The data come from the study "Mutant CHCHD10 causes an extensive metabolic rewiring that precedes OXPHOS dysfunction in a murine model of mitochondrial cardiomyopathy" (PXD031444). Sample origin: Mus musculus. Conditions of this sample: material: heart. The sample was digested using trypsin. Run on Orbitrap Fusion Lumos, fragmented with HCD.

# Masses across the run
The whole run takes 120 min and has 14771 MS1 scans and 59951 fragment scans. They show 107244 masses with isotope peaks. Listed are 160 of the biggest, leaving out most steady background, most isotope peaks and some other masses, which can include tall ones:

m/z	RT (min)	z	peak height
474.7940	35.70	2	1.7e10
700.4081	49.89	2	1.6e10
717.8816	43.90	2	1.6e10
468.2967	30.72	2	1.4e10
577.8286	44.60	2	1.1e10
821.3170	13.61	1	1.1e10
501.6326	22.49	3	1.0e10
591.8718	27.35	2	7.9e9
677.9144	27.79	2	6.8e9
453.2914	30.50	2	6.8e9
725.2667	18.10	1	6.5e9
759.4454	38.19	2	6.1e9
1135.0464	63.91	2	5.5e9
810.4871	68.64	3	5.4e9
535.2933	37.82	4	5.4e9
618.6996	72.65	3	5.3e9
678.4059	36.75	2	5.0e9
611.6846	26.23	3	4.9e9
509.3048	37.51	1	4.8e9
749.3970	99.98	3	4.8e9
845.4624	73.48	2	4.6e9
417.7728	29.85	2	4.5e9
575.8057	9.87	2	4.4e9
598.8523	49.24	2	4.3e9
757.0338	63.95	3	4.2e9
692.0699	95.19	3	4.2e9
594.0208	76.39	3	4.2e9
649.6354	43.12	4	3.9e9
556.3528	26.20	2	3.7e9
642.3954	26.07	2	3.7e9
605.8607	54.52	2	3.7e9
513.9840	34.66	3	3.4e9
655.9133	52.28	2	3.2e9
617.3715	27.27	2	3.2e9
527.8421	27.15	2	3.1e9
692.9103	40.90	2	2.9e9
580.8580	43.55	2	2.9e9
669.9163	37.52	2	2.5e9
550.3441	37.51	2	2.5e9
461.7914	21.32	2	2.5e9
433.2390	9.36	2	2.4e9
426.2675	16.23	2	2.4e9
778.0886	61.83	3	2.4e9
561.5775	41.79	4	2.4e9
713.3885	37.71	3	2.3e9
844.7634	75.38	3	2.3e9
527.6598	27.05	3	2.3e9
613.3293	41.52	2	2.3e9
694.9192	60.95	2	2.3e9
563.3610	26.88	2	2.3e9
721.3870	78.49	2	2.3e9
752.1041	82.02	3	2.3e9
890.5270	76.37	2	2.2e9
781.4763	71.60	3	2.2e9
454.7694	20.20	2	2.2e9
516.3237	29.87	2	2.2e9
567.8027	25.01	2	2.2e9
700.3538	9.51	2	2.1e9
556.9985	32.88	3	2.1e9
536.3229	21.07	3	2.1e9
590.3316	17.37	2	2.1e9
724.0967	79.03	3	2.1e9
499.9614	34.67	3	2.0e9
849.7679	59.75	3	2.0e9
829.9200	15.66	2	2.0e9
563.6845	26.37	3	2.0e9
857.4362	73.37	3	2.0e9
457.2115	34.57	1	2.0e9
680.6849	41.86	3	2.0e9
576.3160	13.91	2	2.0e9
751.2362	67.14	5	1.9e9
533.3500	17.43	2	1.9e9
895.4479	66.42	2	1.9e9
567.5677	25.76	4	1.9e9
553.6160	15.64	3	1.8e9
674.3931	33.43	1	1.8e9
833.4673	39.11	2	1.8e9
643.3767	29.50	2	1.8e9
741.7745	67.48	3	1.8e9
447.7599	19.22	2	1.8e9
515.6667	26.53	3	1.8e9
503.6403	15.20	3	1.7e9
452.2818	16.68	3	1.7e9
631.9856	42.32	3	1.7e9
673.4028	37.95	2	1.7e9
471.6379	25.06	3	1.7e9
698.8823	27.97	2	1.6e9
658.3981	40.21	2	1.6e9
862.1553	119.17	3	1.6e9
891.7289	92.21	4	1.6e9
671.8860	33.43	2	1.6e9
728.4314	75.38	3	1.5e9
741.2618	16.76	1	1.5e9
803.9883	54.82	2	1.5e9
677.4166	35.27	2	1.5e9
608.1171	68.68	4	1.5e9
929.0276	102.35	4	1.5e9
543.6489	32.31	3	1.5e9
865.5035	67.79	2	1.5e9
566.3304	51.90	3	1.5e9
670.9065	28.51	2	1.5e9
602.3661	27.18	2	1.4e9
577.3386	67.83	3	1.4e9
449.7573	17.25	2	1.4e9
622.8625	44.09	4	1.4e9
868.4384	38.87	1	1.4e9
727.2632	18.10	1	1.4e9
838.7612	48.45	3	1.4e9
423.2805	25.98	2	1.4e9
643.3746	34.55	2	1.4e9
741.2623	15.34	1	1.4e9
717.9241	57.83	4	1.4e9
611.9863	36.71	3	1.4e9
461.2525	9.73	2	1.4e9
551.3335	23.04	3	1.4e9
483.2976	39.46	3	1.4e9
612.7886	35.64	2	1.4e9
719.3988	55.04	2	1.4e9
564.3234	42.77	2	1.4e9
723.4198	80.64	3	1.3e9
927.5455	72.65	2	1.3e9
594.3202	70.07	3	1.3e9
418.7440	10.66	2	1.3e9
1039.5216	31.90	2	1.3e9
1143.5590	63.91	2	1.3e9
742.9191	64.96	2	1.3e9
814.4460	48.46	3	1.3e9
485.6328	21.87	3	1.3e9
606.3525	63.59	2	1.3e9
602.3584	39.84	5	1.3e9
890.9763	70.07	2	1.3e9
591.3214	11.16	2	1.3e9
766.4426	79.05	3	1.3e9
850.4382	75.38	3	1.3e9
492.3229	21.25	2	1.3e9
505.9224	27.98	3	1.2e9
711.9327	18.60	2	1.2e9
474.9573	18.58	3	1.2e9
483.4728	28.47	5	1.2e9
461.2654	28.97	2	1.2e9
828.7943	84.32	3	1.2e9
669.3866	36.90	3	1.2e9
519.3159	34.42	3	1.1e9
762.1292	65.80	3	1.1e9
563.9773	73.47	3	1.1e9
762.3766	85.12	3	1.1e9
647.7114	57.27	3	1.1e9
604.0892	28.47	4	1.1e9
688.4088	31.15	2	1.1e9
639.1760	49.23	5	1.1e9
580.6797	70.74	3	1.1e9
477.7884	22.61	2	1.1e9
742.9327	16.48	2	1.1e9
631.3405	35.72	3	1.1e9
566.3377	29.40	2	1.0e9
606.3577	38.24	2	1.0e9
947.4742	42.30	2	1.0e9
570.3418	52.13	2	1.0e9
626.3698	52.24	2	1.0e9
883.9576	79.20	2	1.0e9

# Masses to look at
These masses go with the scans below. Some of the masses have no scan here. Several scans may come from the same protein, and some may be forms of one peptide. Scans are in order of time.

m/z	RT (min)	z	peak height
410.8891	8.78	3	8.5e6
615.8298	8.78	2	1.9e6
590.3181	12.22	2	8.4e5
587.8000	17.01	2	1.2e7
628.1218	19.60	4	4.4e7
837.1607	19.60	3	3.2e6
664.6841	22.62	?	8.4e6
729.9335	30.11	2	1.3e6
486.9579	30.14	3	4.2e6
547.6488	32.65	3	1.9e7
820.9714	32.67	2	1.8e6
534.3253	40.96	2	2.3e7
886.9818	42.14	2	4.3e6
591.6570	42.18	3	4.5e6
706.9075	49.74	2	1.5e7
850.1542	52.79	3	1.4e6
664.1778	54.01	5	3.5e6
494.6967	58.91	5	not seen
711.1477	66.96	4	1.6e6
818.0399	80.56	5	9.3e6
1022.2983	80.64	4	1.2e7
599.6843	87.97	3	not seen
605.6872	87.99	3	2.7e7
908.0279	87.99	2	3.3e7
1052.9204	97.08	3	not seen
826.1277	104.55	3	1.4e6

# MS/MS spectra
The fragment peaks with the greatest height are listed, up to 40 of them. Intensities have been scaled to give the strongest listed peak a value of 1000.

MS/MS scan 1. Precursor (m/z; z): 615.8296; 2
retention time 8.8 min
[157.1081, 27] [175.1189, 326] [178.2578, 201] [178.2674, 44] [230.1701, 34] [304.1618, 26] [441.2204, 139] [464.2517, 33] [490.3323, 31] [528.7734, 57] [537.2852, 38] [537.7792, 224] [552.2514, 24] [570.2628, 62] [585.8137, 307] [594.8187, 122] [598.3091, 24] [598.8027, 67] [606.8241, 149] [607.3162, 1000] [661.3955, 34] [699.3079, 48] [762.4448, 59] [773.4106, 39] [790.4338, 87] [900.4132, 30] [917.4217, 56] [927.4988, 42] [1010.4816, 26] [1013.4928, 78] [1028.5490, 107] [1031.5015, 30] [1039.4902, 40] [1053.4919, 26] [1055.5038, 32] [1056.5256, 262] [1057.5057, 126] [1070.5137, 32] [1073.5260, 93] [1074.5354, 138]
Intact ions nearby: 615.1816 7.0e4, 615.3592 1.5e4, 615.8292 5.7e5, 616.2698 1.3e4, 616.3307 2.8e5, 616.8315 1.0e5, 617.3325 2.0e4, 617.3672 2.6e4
Annotated peaks: 607.3162 (prec-NH3++) | 175.1189 (y1+) | 606.8241 (prec-H2O++) | 441.2204 (y3+) | 790.4338 (b4+) | 570.2628 (y4+) | 762.4448 (a4+) | 528.7734 (b6++) | 699.3079 (y5+) | 927.4988 (b5+) | 773.4106 (b4-NH3+) | 661.3955 (b3+) | 464.2517 (b5++) | 157.1081 (y1-H2O+) | 304.1618 (y2+) | 552.2514 (y4-H2O+)
Candidate: (+304.21)-AREEHER
Match probability: 0.98

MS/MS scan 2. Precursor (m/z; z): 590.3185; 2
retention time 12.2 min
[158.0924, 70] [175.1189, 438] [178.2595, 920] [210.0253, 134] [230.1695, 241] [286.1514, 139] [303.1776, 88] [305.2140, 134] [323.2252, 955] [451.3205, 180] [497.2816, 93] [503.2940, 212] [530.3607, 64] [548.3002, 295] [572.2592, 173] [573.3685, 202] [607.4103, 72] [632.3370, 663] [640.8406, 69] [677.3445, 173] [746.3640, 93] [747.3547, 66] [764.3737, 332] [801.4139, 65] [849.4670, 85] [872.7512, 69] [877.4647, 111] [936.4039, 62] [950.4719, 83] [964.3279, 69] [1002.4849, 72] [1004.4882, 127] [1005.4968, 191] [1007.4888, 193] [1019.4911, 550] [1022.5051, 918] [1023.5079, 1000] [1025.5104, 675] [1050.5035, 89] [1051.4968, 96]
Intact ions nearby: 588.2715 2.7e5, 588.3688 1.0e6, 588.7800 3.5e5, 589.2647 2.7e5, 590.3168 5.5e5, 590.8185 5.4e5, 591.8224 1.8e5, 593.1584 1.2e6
Annotated peaks: 632.3370 (y5+) | 175.1189 (y1+) | 764.3737 (b4+) | 548.3002 (b2+) | 503.2940 (y4+) | 677.3445 (b3+) | 286.1514 (y2-NH3+) | 305.2140 (cleaved tag) | 877.4647 (b5+) | 746.3640 (b4-H2O+) | 303.1776 (y2+) | 849.4670 (a5+) | 158.0924 (y1-NH3+)
Candidate: (+304.21)-QDESIQR
Match probability: 0.99

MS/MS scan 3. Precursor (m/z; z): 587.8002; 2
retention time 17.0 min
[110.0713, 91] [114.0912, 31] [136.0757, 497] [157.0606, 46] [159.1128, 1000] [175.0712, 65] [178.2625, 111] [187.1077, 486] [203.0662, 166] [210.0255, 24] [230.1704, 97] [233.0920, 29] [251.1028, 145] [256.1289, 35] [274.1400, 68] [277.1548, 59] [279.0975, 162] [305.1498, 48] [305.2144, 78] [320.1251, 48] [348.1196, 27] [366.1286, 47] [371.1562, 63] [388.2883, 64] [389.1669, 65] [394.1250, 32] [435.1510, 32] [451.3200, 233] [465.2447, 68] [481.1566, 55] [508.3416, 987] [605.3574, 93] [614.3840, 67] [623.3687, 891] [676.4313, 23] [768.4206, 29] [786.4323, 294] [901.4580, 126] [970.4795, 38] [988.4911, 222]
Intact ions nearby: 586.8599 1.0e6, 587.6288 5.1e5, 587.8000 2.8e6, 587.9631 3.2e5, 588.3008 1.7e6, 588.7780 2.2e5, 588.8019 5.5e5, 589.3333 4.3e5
Annotated peaks: 159.1128 (a2+) | 508.3416 (y2+) | 623.3687 (y3+) | 136.0757 (imm. Y) | 187.1077 (b2+) | 786.4323 (y4+) | 451.3200 (y1+) | 988.4911 (y6+) | 203.0662 (int(SD)) | 279.0975 (int(DY)) | 251.1028 (int(DY-CO)) | 901.4580 (y5+) | 605.3574 (y3-H2O+) | 305.2144 (cleaved tag) | 274.1400 (b3+) | 389.1669 (b4+) | 175.0712 (int(SD-CO)) | 371.1562 (b4-H2O+) | 481.1566 (int(SDYD)) | 366.1286 (int(SDY)) | 970.4795 (y6-H2O+) | 256.1289 (b3-H2O+) | 394.1250 (int(DYD)) | 768.4206 (y4-H2O+) | 348.1196 (int(SDY-H2O))
Candidate: SVSDYDGK(+304.21)
Match probability: 0.99

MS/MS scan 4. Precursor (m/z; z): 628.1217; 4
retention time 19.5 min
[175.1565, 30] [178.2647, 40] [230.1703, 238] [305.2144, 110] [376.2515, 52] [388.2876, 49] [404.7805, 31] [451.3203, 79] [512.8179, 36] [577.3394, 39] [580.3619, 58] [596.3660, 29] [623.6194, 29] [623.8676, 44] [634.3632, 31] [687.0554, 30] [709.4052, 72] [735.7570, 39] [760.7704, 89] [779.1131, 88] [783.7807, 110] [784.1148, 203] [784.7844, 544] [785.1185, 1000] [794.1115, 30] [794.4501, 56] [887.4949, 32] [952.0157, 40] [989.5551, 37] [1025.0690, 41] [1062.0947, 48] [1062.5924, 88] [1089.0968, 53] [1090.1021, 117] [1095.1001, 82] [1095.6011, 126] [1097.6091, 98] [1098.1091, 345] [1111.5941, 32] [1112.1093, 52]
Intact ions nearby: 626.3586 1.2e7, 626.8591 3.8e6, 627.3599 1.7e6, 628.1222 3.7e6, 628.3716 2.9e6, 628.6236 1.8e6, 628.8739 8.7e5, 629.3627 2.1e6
Annotated peaks: 305.2144 (cleaved tag) | 451.3203 (y1+) | 709.4052 (y3+) | 580.3619 (y2+) | 376.2515 (b1+) | 623.8676 (prec-NH3++++) | 577.3394 (b5++) | 512.8179 (b4++) | 404.7805 (b2++) | 634.3632 (b6++) | 687.0554 (b10+++) | 623.6194 (prec-H2O++++)
Candidate: (+304.21)-AK(+304.21)SEENTK(+304.21)EEK(+304.21)
Match probability: 0.90

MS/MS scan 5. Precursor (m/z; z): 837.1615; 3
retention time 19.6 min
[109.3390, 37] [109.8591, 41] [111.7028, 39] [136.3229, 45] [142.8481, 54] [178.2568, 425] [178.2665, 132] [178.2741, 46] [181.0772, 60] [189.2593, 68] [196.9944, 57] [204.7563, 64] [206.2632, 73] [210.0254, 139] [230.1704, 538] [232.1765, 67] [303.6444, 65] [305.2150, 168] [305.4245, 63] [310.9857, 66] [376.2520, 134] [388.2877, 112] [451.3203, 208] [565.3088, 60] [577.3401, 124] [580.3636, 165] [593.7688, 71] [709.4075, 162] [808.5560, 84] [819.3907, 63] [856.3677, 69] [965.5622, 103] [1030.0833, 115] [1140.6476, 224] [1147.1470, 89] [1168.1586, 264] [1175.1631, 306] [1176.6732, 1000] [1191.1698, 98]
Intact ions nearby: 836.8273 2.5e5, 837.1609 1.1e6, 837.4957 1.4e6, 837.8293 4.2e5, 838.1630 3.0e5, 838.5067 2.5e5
Same neutral mass as scan 4, in a different charge state and at about the same time. Shared peaks include that scan's b1+, b5++, y1+, y2+ and y3+.
Annotated peaks: 451.3203 (y1+) | 305.2150 (cleaved tag) | 580.3636 (y2+) | 709.4075 (y3+) | 376.2520 (b1+) | 577.3401 (b5++) | 1030.0833 (b10++) | 965.5622 (b9++) | 808.5560 (b2+)
Candidate: (+304.21)-AK(+304.21)SEENTK(+304.21)EEK(+304.21)
Match probability: 0.99

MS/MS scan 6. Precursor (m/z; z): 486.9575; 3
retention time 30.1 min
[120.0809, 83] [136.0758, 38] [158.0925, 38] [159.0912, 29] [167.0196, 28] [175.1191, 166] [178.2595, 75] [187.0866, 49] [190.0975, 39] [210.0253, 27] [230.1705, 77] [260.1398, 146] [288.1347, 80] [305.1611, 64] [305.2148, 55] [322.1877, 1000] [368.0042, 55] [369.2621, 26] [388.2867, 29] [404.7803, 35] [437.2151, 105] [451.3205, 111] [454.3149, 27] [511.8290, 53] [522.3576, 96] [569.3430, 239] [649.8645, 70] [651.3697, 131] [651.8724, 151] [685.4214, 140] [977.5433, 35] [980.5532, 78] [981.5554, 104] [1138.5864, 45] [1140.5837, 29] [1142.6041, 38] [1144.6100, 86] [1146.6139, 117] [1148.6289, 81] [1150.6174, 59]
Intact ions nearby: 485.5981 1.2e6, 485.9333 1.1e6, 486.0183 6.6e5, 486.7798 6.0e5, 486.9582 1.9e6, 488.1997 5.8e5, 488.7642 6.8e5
Annotated peaks: 322.1877 (y2+) | 569.3430 (b5++) | 175.1191 (y1+) | 437.2151 (y3+) | 120.0809 (imm. F) | 305.1611 (y2-NH3+) | 305.2148 (cleaved tag) | 511.8290 (b4++) | 158.0925 (y1-NH3+) | 404.7803 (b2++) | 454.3149 (b3++) | 369.2621 (b1++)
Candidate: (+304.21)-K(+304.21)AVDDFR
Match probability: 0.99

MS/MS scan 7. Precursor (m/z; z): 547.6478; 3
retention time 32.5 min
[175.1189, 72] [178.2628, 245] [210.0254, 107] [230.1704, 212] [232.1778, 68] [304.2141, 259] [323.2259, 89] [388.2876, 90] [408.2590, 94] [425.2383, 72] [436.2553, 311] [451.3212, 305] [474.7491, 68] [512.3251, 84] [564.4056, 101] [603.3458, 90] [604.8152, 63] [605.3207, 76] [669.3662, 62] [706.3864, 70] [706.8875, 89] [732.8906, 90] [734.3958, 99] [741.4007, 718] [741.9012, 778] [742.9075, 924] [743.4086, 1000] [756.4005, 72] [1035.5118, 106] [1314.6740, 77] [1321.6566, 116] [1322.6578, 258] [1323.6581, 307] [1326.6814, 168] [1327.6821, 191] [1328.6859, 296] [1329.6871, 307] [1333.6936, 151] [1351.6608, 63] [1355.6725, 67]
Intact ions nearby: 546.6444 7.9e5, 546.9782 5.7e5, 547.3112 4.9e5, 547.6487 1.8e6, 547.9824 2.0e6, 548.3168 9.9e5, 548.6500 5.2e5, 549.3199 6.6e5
Annotated peaks: 436.2553 (b1+) | 451.3212 (y1+) | 564.4056 (y2+) | 408.2590 (a1+) | 603.3458 (y8++) | 474.7491 (b6++)
Candidate: (+304.21)-MPSGRDELK(+304.21)
Match probability: 0.90

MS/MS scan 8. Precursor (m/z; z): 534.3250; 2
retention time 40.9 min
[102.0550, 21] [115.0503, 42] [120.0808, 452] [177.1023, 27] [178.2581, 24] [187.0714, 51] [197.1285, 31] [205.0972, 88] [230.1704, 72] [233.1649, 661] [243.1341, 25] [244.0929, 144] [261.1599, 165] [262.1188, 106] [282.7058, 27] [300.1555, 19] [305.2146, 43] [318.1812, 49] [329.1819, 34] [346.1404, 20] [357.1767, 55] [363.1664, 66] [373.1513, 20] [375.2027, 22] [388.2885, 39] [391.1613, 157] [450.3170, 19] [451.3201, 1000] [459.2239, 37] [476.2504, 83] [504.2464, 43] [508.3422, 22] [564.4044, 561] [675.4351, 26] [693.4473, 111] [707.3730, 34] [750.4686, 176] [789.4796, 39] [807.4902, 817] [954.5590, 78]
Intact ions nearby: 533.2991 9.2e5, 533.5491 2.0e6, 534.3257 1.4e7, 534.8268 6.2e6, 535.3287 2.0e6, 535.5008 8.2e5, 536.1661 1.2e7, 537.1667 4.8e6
Annotated peaks: 451.3201 (y1+) | 807.4902 (y5+) | 233.1649 (a2+) | 564.4044 (y2+) | 120.0808 (imm. F) | 750.4686 (y4+) | 261.1599 (b2+) | 391.1613 (int(FGGE)) | 244.0929 (int(GGE)) | 693.4473 (y3+) | 262.1188 (int(FGG)) | 205.0972 (int(FG)) | 476.2504 (a5+) | 954.5590 (y6+) | 357.1767 (int(GGEI)) | 187.0714 (int(GE)) | 318.1812 (b3+) | 504.2464 (b5+) | 305.2146 (cleaved tag) | 115.0503 (int(GG)) | 789.4796 (y5-H2O+) | 177.1023 (int(FG-CO)) | 675.4351 (y3-H2O+) | 243.1341 (int(EI)) | 375.2027 (b4+) | 102.0550 (imm. E) | 300.1555 (int(GEI))
Candidate: IFGGEIK(+304.21)
Match probability: 0.99

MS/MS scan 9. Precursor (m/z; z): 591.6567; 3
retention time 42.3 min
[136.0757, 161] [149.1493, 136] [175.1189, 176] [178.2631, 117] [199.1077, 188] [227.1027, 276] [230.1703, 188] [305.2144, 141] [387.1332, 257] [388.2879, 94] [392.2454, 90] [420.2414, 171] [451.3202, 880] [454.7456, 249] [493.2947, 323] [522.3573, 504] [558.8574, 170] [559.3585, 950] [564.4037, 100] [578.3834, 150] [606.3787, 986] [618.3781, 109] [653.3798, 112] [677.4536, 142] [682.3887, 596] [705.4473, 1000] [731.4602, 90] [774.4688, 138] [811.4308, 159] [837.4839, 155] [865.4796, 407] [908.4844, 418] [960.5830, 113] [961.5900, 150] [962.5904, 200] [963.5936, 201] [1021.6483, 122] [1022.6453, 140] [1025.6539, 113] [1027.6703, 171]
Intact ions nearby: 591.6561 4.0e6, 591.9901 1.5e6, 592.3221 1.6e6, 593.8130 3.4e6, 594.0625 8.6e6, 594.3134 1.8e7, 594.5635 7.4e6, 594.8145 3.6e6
Annotated peaks: 705.4473 (b4+) | 606.3787 (b3+) | 451.3202 (y1+) | 682.3887 (y3+) | 522.3573 (y2+) | 908.4844 (y5+) | 865.4796 (b5+) | 493.2947 (b2+) | 227.1027 (int(PE)) | 387.1332 (int(C(+57.02)PE)) | 454.7456 (y5++) | 199.1077 (int(PE-CO)) | 811.4308 (y4+) | 837.4839 (a5+) | 578.3834 (a3+) | 677.4536 (a4+) | 305.2144 (cleaved tag) | 392.2454 (b1+)
Candidate: (+304.21)-STLVC(+57.02)PEC(+57.02)AK(+304.21)
Match probability: 0.99

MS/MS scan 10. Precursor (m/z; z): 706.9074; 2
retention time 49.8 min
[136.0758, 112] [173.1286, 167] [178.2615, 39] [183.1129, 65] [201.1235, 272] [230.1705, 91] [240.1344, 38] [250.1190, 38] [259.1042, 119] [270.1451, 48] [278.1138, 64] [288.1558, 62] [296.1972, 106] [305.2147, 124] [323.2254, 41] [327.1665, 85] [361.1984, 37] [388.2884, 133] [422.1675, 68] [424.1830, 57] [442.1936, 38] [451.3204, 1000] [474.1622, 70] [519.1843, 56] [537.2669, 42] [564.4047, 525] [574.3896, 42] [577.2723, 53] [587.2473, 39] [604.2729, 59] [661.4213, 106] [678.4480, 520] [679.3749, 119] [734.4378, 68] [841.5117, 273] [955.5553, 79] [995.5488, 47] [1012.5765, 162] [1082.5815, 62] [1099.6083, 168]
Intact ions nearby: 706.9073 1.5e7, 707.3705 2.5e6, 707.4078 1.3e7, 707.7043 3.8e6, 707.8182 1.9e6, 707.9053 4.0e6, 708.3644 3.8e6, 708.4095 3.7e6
Annotated peaks: 451.3204 (y1+) | 564.4047 (y2+) | 678.4480 (y3+) | 841.5117 (y4+) | 201.1235 (b2+) | 1099.6083 (y7+) | 173.1286 (a2+) | 1012.5765 (y6+) | 305.2147 (cleaved tag) | 259.1042 (int(SGN)) | 136.0758 (imm. Y) | 296.1972 (b3-H2O+) | 661.4213 (y3-NH3+) | 955.5553 (y5+) | 422.1675 (int(SGNY)) | 183.1129 (b2-H2O+) | 278.1138 (int(NY)) | 288.1558 (int(SIS)) | 1082.5815 (y7-NH3+) | 270.1451 (int(SIS-H2O)) | 995.5488 (y6-NH3+) | 250.1190 (int(NY-CO))
Candidate: LSISGNYNLK(+304.21)
Match probability: 0.99

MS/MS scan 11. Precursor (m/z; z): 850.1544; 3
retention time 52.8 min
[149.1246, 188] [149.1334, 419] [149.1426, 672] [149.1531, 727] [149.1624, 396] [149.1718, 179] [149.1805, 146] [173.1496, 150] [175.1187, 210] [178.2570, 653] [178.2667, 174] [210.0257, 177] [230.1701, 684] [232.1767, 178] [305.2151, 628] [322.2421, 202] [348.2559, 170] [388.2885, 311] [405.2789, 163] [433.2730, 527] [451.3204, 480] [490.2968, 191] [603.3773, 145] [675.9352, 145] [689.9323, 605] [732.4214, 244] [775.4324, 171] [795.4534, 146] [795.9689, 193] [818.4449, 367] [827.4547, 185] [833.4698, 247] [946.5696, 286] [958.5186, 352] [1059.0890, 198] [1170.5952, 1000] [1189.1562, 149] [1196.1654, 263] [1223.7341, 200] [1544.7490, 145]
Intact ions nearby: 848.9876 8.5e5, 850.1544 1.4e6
Annotated peaks: 1170.5952 (y7+) | 305.2151 (cleaved tag) | 689.9323 (b7++) | 433.2730 (b1+) | 451.3204 (y1+) | 958.5186 (y5+) | 833.4698 (b5+) | 732.4214 (b4+) | 795.9689 (b9++) | 490.2968 (b2+) | 405.2789 (a1+) | 795.4534 (y4+) | 603.3773 (b3+)
Candidate: (+304.21)-QGLETLK(+304.21)PDYSEQK(+304.21)
Match probability: 0.99

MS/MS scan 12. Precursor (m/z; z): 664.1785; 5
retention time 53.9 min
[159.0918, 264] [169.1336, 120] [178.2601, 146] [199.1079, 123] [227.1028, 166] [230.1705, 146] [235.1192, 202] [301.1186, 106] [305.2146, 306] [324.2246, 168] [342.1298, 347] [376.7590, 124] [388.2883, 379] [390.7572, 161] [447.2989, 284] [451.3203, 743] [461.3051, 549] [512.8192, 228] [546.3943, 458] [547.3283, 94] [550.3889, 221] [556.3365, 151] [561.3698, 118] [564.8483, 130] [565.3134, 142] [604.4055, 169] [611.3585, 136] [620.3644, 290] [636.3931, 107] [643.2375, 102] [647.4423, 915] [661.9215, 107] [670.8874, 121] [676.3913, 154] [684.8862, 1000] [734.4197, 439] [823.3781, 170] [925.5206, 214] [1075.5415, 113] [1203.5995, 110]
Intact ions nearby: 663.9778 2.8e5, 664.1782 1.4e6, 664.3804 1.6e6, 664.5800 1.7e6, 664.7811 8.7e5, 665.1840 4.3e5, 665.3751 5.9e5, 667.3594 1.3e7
Annotated peaks: 684.8862 (b9++) | 647.4423 (y3+) | 451.3203 (y1+) | 546.3943 (b2+) | 734.4197 (b10++) | 342.1298 (int(PED)) | 305.2146 (cleaved tag) | 620.3644 (b8++) | 447.2989 (b5++) | 159.0918 (imm. W) | 512.8192 (b6++) | 550.3889 (y2+) | 925.5206 (y10++) | 235.1192 (int(PH)) | 604.4055 (y5++) | 324.2246 (y3++) | 227.1028 (int(PE)) | 390.7572 (b4++) | 676.3913 (int(DK(+304.21)Q)) | 556.3365 (b7++) | 565.3134 (b12+++) | 611.3585 (b8-H2O++) | 199.1079 (int(PE-CO)) | 561.3698 (int(K(+304.21)Q)) | 1075.5415 (int(PEDWDK(+304.21))) | 661.9215 (y6++) | 643.2375 (int(PEDWD)) | 547.3283 (b7-H2O++)
Candidate: IK(+304.21)PHLMSQEVPEDWDK(+304.21)QPVK(+304.21)
Match probability: 0.99

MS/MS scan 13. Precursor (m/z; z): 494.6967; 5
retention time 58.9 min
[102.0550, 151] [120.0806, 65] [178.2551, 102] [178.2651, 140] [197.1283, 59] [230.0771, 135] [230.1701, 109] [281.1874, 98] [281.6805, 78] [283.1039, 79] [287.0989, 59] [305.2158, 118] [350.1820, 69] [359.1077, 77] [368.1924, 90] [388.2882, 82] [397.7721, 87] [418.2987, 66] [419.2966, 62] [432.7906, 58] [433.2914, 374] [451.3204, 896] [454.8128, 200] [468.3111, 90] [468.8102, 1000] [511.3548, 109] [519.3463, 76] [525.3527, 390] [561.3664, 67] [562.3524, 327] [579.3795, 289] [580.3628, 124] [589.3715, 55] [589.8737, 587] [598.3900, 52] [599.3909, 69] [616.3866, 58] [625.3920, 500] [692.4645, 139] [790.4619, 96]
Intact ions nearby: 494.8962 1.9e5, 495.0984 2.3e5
Annotated peaks: 468.8102 (b4++) | 451.3204 (y1+) | 589.8737 (b6++) | 625.3920 (b7++) | 525.3527 (b5++) | 433.2914 (b3++) | 562.3524 (y2-NH3+) | 579.3795 (y2+) | 102.0550 (imm. E) | 692.4645 (y3+) | 230.0771 (int(ND)) | 305.2158 (cleaved tag) | 397.7721 (b2++) | 281.6805 (y2-NH3++) | 561.3664 (y2-H2O+) | 287.0989 (int(NDG)) | 616.3866 (b7-H2O++)
Candidate: (+304.21)-K(+304.21)GAAIEALNDGELQK(+304.21)
Match probability: 0.99

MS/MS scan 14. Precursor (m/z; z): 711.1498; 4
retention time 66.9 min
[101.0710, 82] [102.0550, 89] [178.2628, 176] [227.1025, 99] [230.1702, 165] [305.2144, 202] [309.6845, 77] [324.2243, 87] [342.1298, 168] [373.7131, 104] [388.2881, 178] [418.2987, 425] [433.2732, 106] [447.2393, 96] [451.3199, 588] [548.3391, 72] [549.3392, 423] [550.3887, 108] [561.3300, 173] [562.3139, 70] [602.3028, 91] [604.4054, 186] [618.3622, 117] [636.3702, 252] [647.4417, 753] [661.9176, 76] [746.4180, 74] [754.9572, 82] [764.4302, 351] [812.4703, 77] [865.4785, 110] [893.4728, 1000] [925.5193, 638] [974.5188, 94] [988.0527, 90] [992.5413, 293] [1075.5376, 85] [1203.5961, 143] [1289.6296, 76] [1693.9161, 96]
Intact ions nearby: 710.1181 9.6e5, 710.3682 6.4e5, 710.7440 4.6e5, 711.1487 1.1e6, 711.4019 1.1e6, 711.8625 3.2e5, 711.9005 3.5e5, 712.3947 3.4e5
Against scan 12, this peptide measures about 475.29 Da lighter. Shared peaks include scan 12's y1+, y2+, y3+, y3++, y5++, y6++ and y10++.
Annotated peaks: 893.4728 (b5+) | 647.4417 (y3+) | 925.5193 (y10++) | 451.3199 (y1+) | 418.2987 (b1+) | 549.3392 (b2+) | 764.4302 (b4+) | 992.5413 (b6+) | 636.3702 (b3+) | 305.2144 (cleaved tag) | 604.4054 (y5++) | 342.1298 (int(PED)) | 618.3622 (b3-H2O+) | 865.4785 (a5+) | 550.3887 (y2+) | 227.1025 (int(PE)) | 102.0550 (imm. E) | 324.2243 (y3++) | 1075.5376 (int(PEDWDK(+304.21))) | 754.9572 (y7++) | 101.0710 (imm. Q) | 812.4703 (y8++) | 661.9176 (y6++) | 746.4180 (b4-H2O+) | 548.3391 (int(DK(+304.21)))
Candidate: (+304.21)-LMSQEVPEDWDK(+304.21)QPVK(+304.21)
Match probability: 0.99

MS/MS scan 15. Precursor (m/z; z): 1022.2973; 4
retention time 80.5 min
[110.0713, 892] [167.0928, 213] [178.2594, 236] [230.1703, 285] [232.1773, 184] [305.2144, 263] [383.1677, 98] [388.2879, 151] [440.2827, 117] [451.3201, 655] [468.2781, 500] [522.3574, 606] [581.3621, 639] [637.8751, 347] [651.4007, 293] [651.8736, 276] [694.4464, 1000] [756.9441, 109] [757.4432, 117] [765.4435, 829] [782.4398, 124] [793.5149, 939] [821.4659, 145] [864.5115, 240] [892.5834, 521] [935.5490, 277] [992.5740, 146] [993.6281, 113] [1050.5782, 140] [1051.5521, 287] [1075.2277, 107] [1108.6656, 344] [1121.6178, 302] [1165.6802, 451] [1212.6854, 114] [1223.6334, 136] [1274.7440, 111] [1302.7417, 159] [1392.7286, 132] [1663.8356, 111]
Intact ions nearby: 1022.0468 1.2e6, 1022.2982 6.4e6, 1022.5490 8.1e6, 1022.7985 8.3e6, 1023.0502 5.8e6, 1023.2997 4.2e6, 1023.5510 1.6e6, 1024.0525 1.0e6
Annotated peaks: 694.4464 (b3+) | 793.5149 (b4+) | 110.0713 (imm. H) | 765.4435 (y4+) | 451.3201 (y1+) | 581.3621 (b2+) | 522.3574 (y2+) | 892.5834 (b5+) | 468.2781 (b1+) | 1165.6802 (b8+) | 1108.6656 (b7+) | 651.4007 (y3+) | 935.5490 (y6+) | 651.8736 (b9++) | 305.2144 (cleaved tag) | 864.5115 (y5+) | 1302.7417 (b9+) | 992.5740 (int(PLEGYK(+304.21))) | 821.4659 (b12++) | 1050.5782 (y7+) | 1392.7286 (y20++) | 782.4398 (int(EGYK(+304.21))) | 757.4432 (b11++ iso1) | 440.2827 (a1+) | 993.6281 (b6+) | 1274.7440 (a9+) | 1663.8356 (y13+) | 756.9441 (b11++)
Candidate: (+304.21)-YLIVVTDGHPLEGYK(+304.21)EPC(+57.02)GGLEDAVNEAK(+304.21)
Match probability: 0.99

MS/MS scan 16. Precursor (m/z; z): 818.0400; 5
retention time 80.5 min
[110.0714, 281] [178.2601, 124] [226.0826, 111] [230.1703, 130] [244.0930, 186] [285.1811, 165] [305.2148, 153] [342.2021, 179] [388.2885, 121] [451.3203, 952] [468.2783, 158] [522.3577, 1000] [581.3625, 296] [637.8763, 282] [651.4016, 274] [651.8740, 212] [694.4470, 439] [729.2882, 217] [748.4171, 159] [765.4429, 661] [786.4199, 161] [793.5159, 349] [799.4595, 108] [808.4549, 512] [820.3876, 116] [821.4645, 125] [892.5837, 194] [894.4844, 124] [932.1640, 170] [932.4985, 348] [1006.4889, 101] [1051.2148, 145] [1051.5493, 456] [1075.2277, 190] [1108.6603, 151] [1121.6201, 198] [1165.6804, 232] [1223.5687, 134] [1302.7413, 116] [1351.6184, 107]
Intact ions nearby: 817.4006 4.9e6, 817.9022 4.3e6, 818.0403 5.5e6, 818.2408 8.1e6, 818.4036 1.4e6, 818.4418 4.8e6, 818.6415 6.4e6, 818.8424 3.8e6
Same neutral mass as scan 15, in a different charge state and at about the same time. Recurring here: scan 15's b8+, b9+, b9++, b12++, y1+, y2+, y3+ and y4+.
Annotated peaks: 522.3577 (y2+) | 451.3203 (y1+) | 765.4429 (y4+) | 808.4549 (b16+++) | 1051.5493 (b23+++ iso1) | 694.4470 (b3+) | 793.5159 (b4+) | 932.4985 (b20+++ iso1) | 581.3625 (b2+) | 110.0714 (imm. H) | 651.4016 (y3+) | 1165.6804 (b8+) | 651.8740 (b9++) | 892.5837 (b5+) | 244.0930 (int(NE)) | 932.1640 (b20+++) | 748.4171 (y4-NH3+) | 468.2783 (b1+) | 305.2148 (cleaved tag) | 1108.6603 (b7+) | 1051.2148 (b23+++) | 821.4645 (b12++) | 1302.7413 (b9+) | 226.0826 (int(NE-H2O))
Candidate: (+304.21)-YLIVVTDGHPLEGYK(+304.21)EPC(+57.02)GGLEDAVNEAK(+304.21)
Match probability: 0.99

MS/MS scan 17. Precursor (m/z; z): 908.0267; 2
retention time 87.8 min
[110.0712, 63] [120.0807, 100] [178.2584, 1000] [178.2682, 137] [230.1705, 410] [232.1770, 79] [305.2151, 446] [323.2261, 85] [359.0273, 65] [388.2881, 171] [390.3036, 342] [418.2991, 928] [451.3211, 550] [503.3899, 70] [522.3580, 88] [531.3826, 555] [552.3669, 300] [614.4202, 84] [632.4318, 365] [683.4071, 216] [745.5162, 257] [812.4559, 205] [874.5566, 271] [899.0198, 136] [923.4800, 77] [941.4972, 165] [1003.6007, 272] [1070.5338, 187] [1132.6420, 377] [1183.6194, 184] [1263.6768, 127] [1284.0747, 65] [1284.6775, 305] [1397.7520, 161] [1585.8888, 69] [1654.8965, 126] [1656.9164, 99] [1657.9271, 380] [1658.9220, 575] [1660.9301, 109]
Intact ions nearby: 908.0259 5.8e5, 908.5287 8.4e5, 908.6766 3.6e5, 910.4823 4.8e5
Annotated peaks: 418.2991 (b1+) | 531.3826 (b2+) | 451.3211 (y1+) | 305.2151 (cleaved tag) | 1132.6420 (b7+) | 632.4318 (b3+) | 390.3036 (a1+) | 1284.6775 (y8+) | 552.3669 (y2+) | 1003.6007 (b6+) | 874.5566 (b5+) | 745.5162 (b4+) | 683.4071 (y3+) | 812.4559 (y4+) | 1070.5338 (y6+) | 1183.6194 (y7+) | 941.4972 (y5+) | 1397.7520 (y9+) | 899.0198 (prec-H2O++) | 1263.6768 (b8+) | 614.4202 (b3-H2O+) | 923.4800 (y5-H2O+) | 503.3899 (a2+)
Candidate: (+304.21)-LITLEEEMTK(+304.21)
Match probability: 0.99

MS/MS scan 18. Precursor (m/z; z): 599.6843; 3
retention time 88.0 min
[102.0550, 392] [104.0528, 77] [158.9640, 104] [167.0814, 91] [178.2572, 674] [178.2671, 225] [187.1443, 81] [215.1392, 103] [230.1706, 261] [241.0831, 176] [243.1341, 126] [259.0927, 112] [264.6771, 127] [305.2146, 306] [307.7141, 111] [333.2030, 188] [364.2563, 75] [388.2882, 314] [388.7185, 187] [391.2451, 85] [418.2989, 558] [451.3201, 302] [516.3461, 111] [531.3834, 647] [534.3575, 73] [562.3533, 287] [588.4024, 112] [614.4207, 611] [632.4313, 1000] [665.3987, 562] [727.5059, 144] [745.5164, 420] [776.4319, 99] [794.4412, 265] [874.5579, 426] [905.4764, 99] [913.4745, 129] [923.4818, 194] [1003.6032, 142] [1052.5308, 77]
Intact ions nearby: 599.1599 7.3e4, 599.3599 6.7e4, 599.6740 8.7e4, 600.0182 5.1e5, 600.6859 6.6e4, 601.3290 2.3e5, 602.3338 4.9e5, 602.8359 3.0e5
Relative to scan 17, this peptide measures about 18.01 Da lighter. The peaks in common include scan 17's b1+, b2+, b3+, b4+, b5+, b6+ and y1+. Moved by the same mass: that scan's y2+ to 534.3575, y3+ to 665.3987, y4+ to 794.4412, y5+ to 923.4818, y6+ to 1052.5308.
Annotated peaks: 632.4313 (b3+) | 531.3834 (b2+) | 614.4207 (b3-H2O+) | 665.3987 (y3+) | 418.2989 (b1+) | 874.5579 (b5+) | 745.5164 (b4+) | 102.0550 (imm. E) | 305.2146 (cleaved tag) | 451.3201 (y1+) | 794.4412 (y4+) | 923.4818 (y5+) | 333.2030 (y3++) | 388.7185 (y4-H2O++) | 241.0831 (int(EE-H2O)) | 727.5059 (b4-H2O+) | 1003.6032 (b6+) | 243.1341 (int(LE)) | 259.0927 (int(EE)) | 516.3461 (y2-H2O+) | 215.1392 (int(IT)) | 776.4319 (y4-H2O+) | 905.4764 (y5-H2O+) | 187.1443 (int(IT-CO)) | 104.0528 (imm. M) | 1052.5308 (y6+) | 534.3575 (y2+)
Candidate: (+304.21)-LITLEEEMT(-18.01)K(+304.21)
Match probability: 0.90

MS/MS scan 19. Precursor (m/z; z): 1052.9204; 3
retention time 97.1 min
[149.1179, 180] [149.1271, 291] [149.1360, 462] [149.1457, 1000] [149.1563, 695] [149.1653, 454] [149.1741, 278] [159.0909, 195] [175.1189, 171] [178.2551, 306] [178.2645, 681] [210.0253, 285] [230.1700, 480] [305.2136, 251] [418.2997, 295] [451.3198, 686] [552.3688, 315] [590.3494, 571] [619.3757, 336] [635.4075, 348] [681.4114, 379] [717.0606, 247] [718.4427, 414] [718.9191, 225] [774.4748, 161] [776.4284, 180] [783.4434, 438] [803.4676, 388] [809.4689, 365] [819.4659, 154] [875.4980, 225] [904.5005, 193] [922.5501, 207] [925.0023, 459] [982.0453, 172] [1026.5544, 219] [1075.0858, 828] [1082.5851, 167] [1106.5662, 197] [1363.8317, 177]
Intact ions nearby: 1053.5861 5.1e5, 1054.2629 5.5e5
Annotated peaks: 451.3198 (y1+) | 590.3494 (b3+) | 925.0023 (b11++) | 783.4434 (b8++) | 681.4114 (y3+) | 809.4689 (y4+) | 552.3688 (y2+) | 305.2136 (cleaved tag) | 718.9191 (b7++) | 875.4980 (b5+) | 922.5501 (y5+) | 159.0909 (imm. W) | 776.4284 (b4+) | 1082.5851 (y6+)
Candidate: (+304.21)-GLDWVK(+304.21)EEAPDILC(+57.02)LQETK(+304.21)
Match probability: 0.99

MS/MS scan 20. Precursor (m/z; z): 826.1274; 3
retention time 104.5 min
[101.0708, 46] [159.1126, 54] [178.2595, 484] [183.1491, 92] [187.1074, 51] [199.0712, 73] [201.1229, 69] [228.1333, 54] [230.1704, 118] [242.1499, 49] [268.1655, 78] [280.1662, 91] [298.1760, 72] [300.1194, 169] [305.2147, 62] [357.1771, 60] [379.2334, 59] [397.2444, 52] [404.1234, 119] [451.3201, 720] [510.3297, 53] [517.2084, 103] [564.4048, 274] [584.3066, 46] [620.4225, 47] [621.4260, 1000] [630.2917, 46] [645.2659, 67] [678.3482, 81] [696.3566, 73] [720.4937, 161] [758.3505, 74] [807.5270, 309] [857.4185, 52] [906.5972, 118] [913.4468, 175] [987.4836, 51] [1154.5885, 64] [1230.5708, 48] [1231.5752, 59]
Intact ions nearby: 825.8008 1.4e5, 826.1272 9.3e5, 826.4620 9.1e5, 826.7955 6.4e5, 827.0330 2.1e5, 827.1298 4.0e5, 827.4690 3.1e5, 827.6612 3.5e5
Annotated peaks: 621.4260 (y3+) | 451.3201 (y1+) | 807.5270 (y5+) | 564.4048 (y2+) | 300.1194 (b3-H2O+) | 720.4937 (y4+) | 404.1234 (int(C(+57.02)GAD)) | 906.5972 (y6+) | 280.1662 (int(PLS-H2O)) | 199.0712 (b2-H2O+) | 696.3566 (b7-H2O+) | 298.1760 (int(PLS)) | 201.1229 (int(LS)) | 305.2147 (cleaved tag) | 357.1771 (int(DIQ)) | 1231.5752 (b12+ iso1) | 159.1126 (int(SV-CO)) | 228.1333 (int(QV)) | 510.3297 (int(PLSVL)) | 397.2444 (int(PLSV)) | 187.1074 (int(SV)) | 987.4836 (b9+) | 242.1499 (int(IQ)) | 1230.5708 (b12+) | 101.0708 (imm. Q)
Candidate: DTTPLSVLC(+57.02)GADIQVVSVGIK(+304.21)
Match probability: 0.90

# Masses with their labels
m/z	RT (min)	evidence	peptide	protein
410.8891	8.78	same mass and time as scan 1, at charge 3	(+304.21)-AREEHER	St13
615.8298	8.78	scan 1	(+304.21)-AREEHER	St13
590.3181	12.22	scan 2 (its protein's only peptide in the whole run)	(+304.21)-QDESIQR	Zer1 (rests on one peptide)
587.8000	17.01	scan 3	SVSDYDGK(+304.21)	P4hb
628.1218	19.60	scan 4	(+304.21)-AK(+304.21)SEENTK(+304.21)EEK(+304.21)	St13
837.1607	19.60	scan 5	(+304.21)-AK(+304.21)SEENTK(+304.21)EEK(+304.21)	St13
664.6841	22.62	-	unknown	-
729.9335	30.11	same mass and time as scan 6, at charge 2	(+304.21)-K(+304.21)AVDDFR	Atp6v1c1
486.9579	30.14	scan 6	(+304.21)-K(+304.21)AVDDFR	Atp6v1c1
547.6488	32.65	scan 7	(+304.21)-MPSGRDELK(+304.21)	Col6a1
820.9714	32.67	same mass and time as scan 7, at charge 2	(+304.21)-MPSGRDELK(+304.21)	Col6a1
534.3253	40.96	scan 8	IFGGEIK(+304.21)	P4hb
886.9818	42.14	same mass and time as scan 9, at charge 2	(+304.21)-STLVC(+57.02)PEC(+57.02)AK(+304.21)	Usp4 (or a close relative)
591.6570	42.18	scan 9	(+304.21)-STLVC(+57.02)PEC(+57.02)AK(+304.21)	Usp4 (or a close relative)
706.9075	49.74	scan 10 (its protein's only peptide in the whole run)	LSISGNYNLK(+304.21)	Serpina1d (rests on one peptide)
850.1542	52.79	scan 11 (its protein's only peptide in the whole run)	(+304.21)-QGLETLK(+304.21)PDYSEQK(+304.21)	Nufip2 (rests on one peptide)
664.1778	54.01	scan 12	IK(+304.21)PHLMSQEVPEDWDK(+304.21)QPVK(+304.21)	P4hb
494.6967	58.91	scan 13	(+304.21)-K(+304.21)GAAIEALNDGELQK(+304.21)	St13
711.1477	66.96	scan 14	(+304.21)-LMSQEVPEDWDK(+304.21)QPVK(+304.21)	P4hb
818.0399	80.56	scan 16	(+304.21)-YLIVVTDGHPLEGYK(+304.21)EPC(+57.02)GGLEDAVNEAK(+304.21)	Col6a1
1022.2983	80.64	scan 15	(+304.21)-YLIVVTDGHPLEGYK(+304.21)EPC(+57.02)GGLEDAVNEAK(+304.21)	Col6a1
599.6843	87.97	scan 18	(+304.21)-LITLEEEMT(-18.01)K(+304.21)	P4hb
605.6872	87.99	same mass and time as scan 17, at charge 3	(+304.21)-LITLEEEMTK(+304.21)	P4hb
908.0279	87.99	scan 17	(+304.21)-LITLEEEMTK(+304.21)	P4hb
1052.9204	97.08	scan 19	(+304.21)-GLDWVK(+304.21)EEAPDILC(+57.02)LQETK(+304.21)	Apex1
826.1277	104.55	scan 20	DTTPLSVLC(+57.02)GADIQVVSVGIK(+304.21)	Col6a1

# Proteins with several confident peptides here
- Scans 1, 4, 5 and 13: 3 peptides of Hsc70-interacting protein (St13, Q99L47). These scans cover residues 49-59, 117-131 and 256-262 of its 371 residues.
- Scans 3, 8, 12, 14, 17 and 18: 5 peptides of Protein disulfide-isomerase (P4hb, P09103). These scans cover residues 250-256, 266-273, 319-328 and 353-372 of its 509 residues.
- Scans 7, 15, 16 and 20: 3 peptides of Collagen alpha-1(VI) chain (Col6a1, Q04857). These scans cover residues 105-113, 151-179 and 736-756 of its 1025 residues.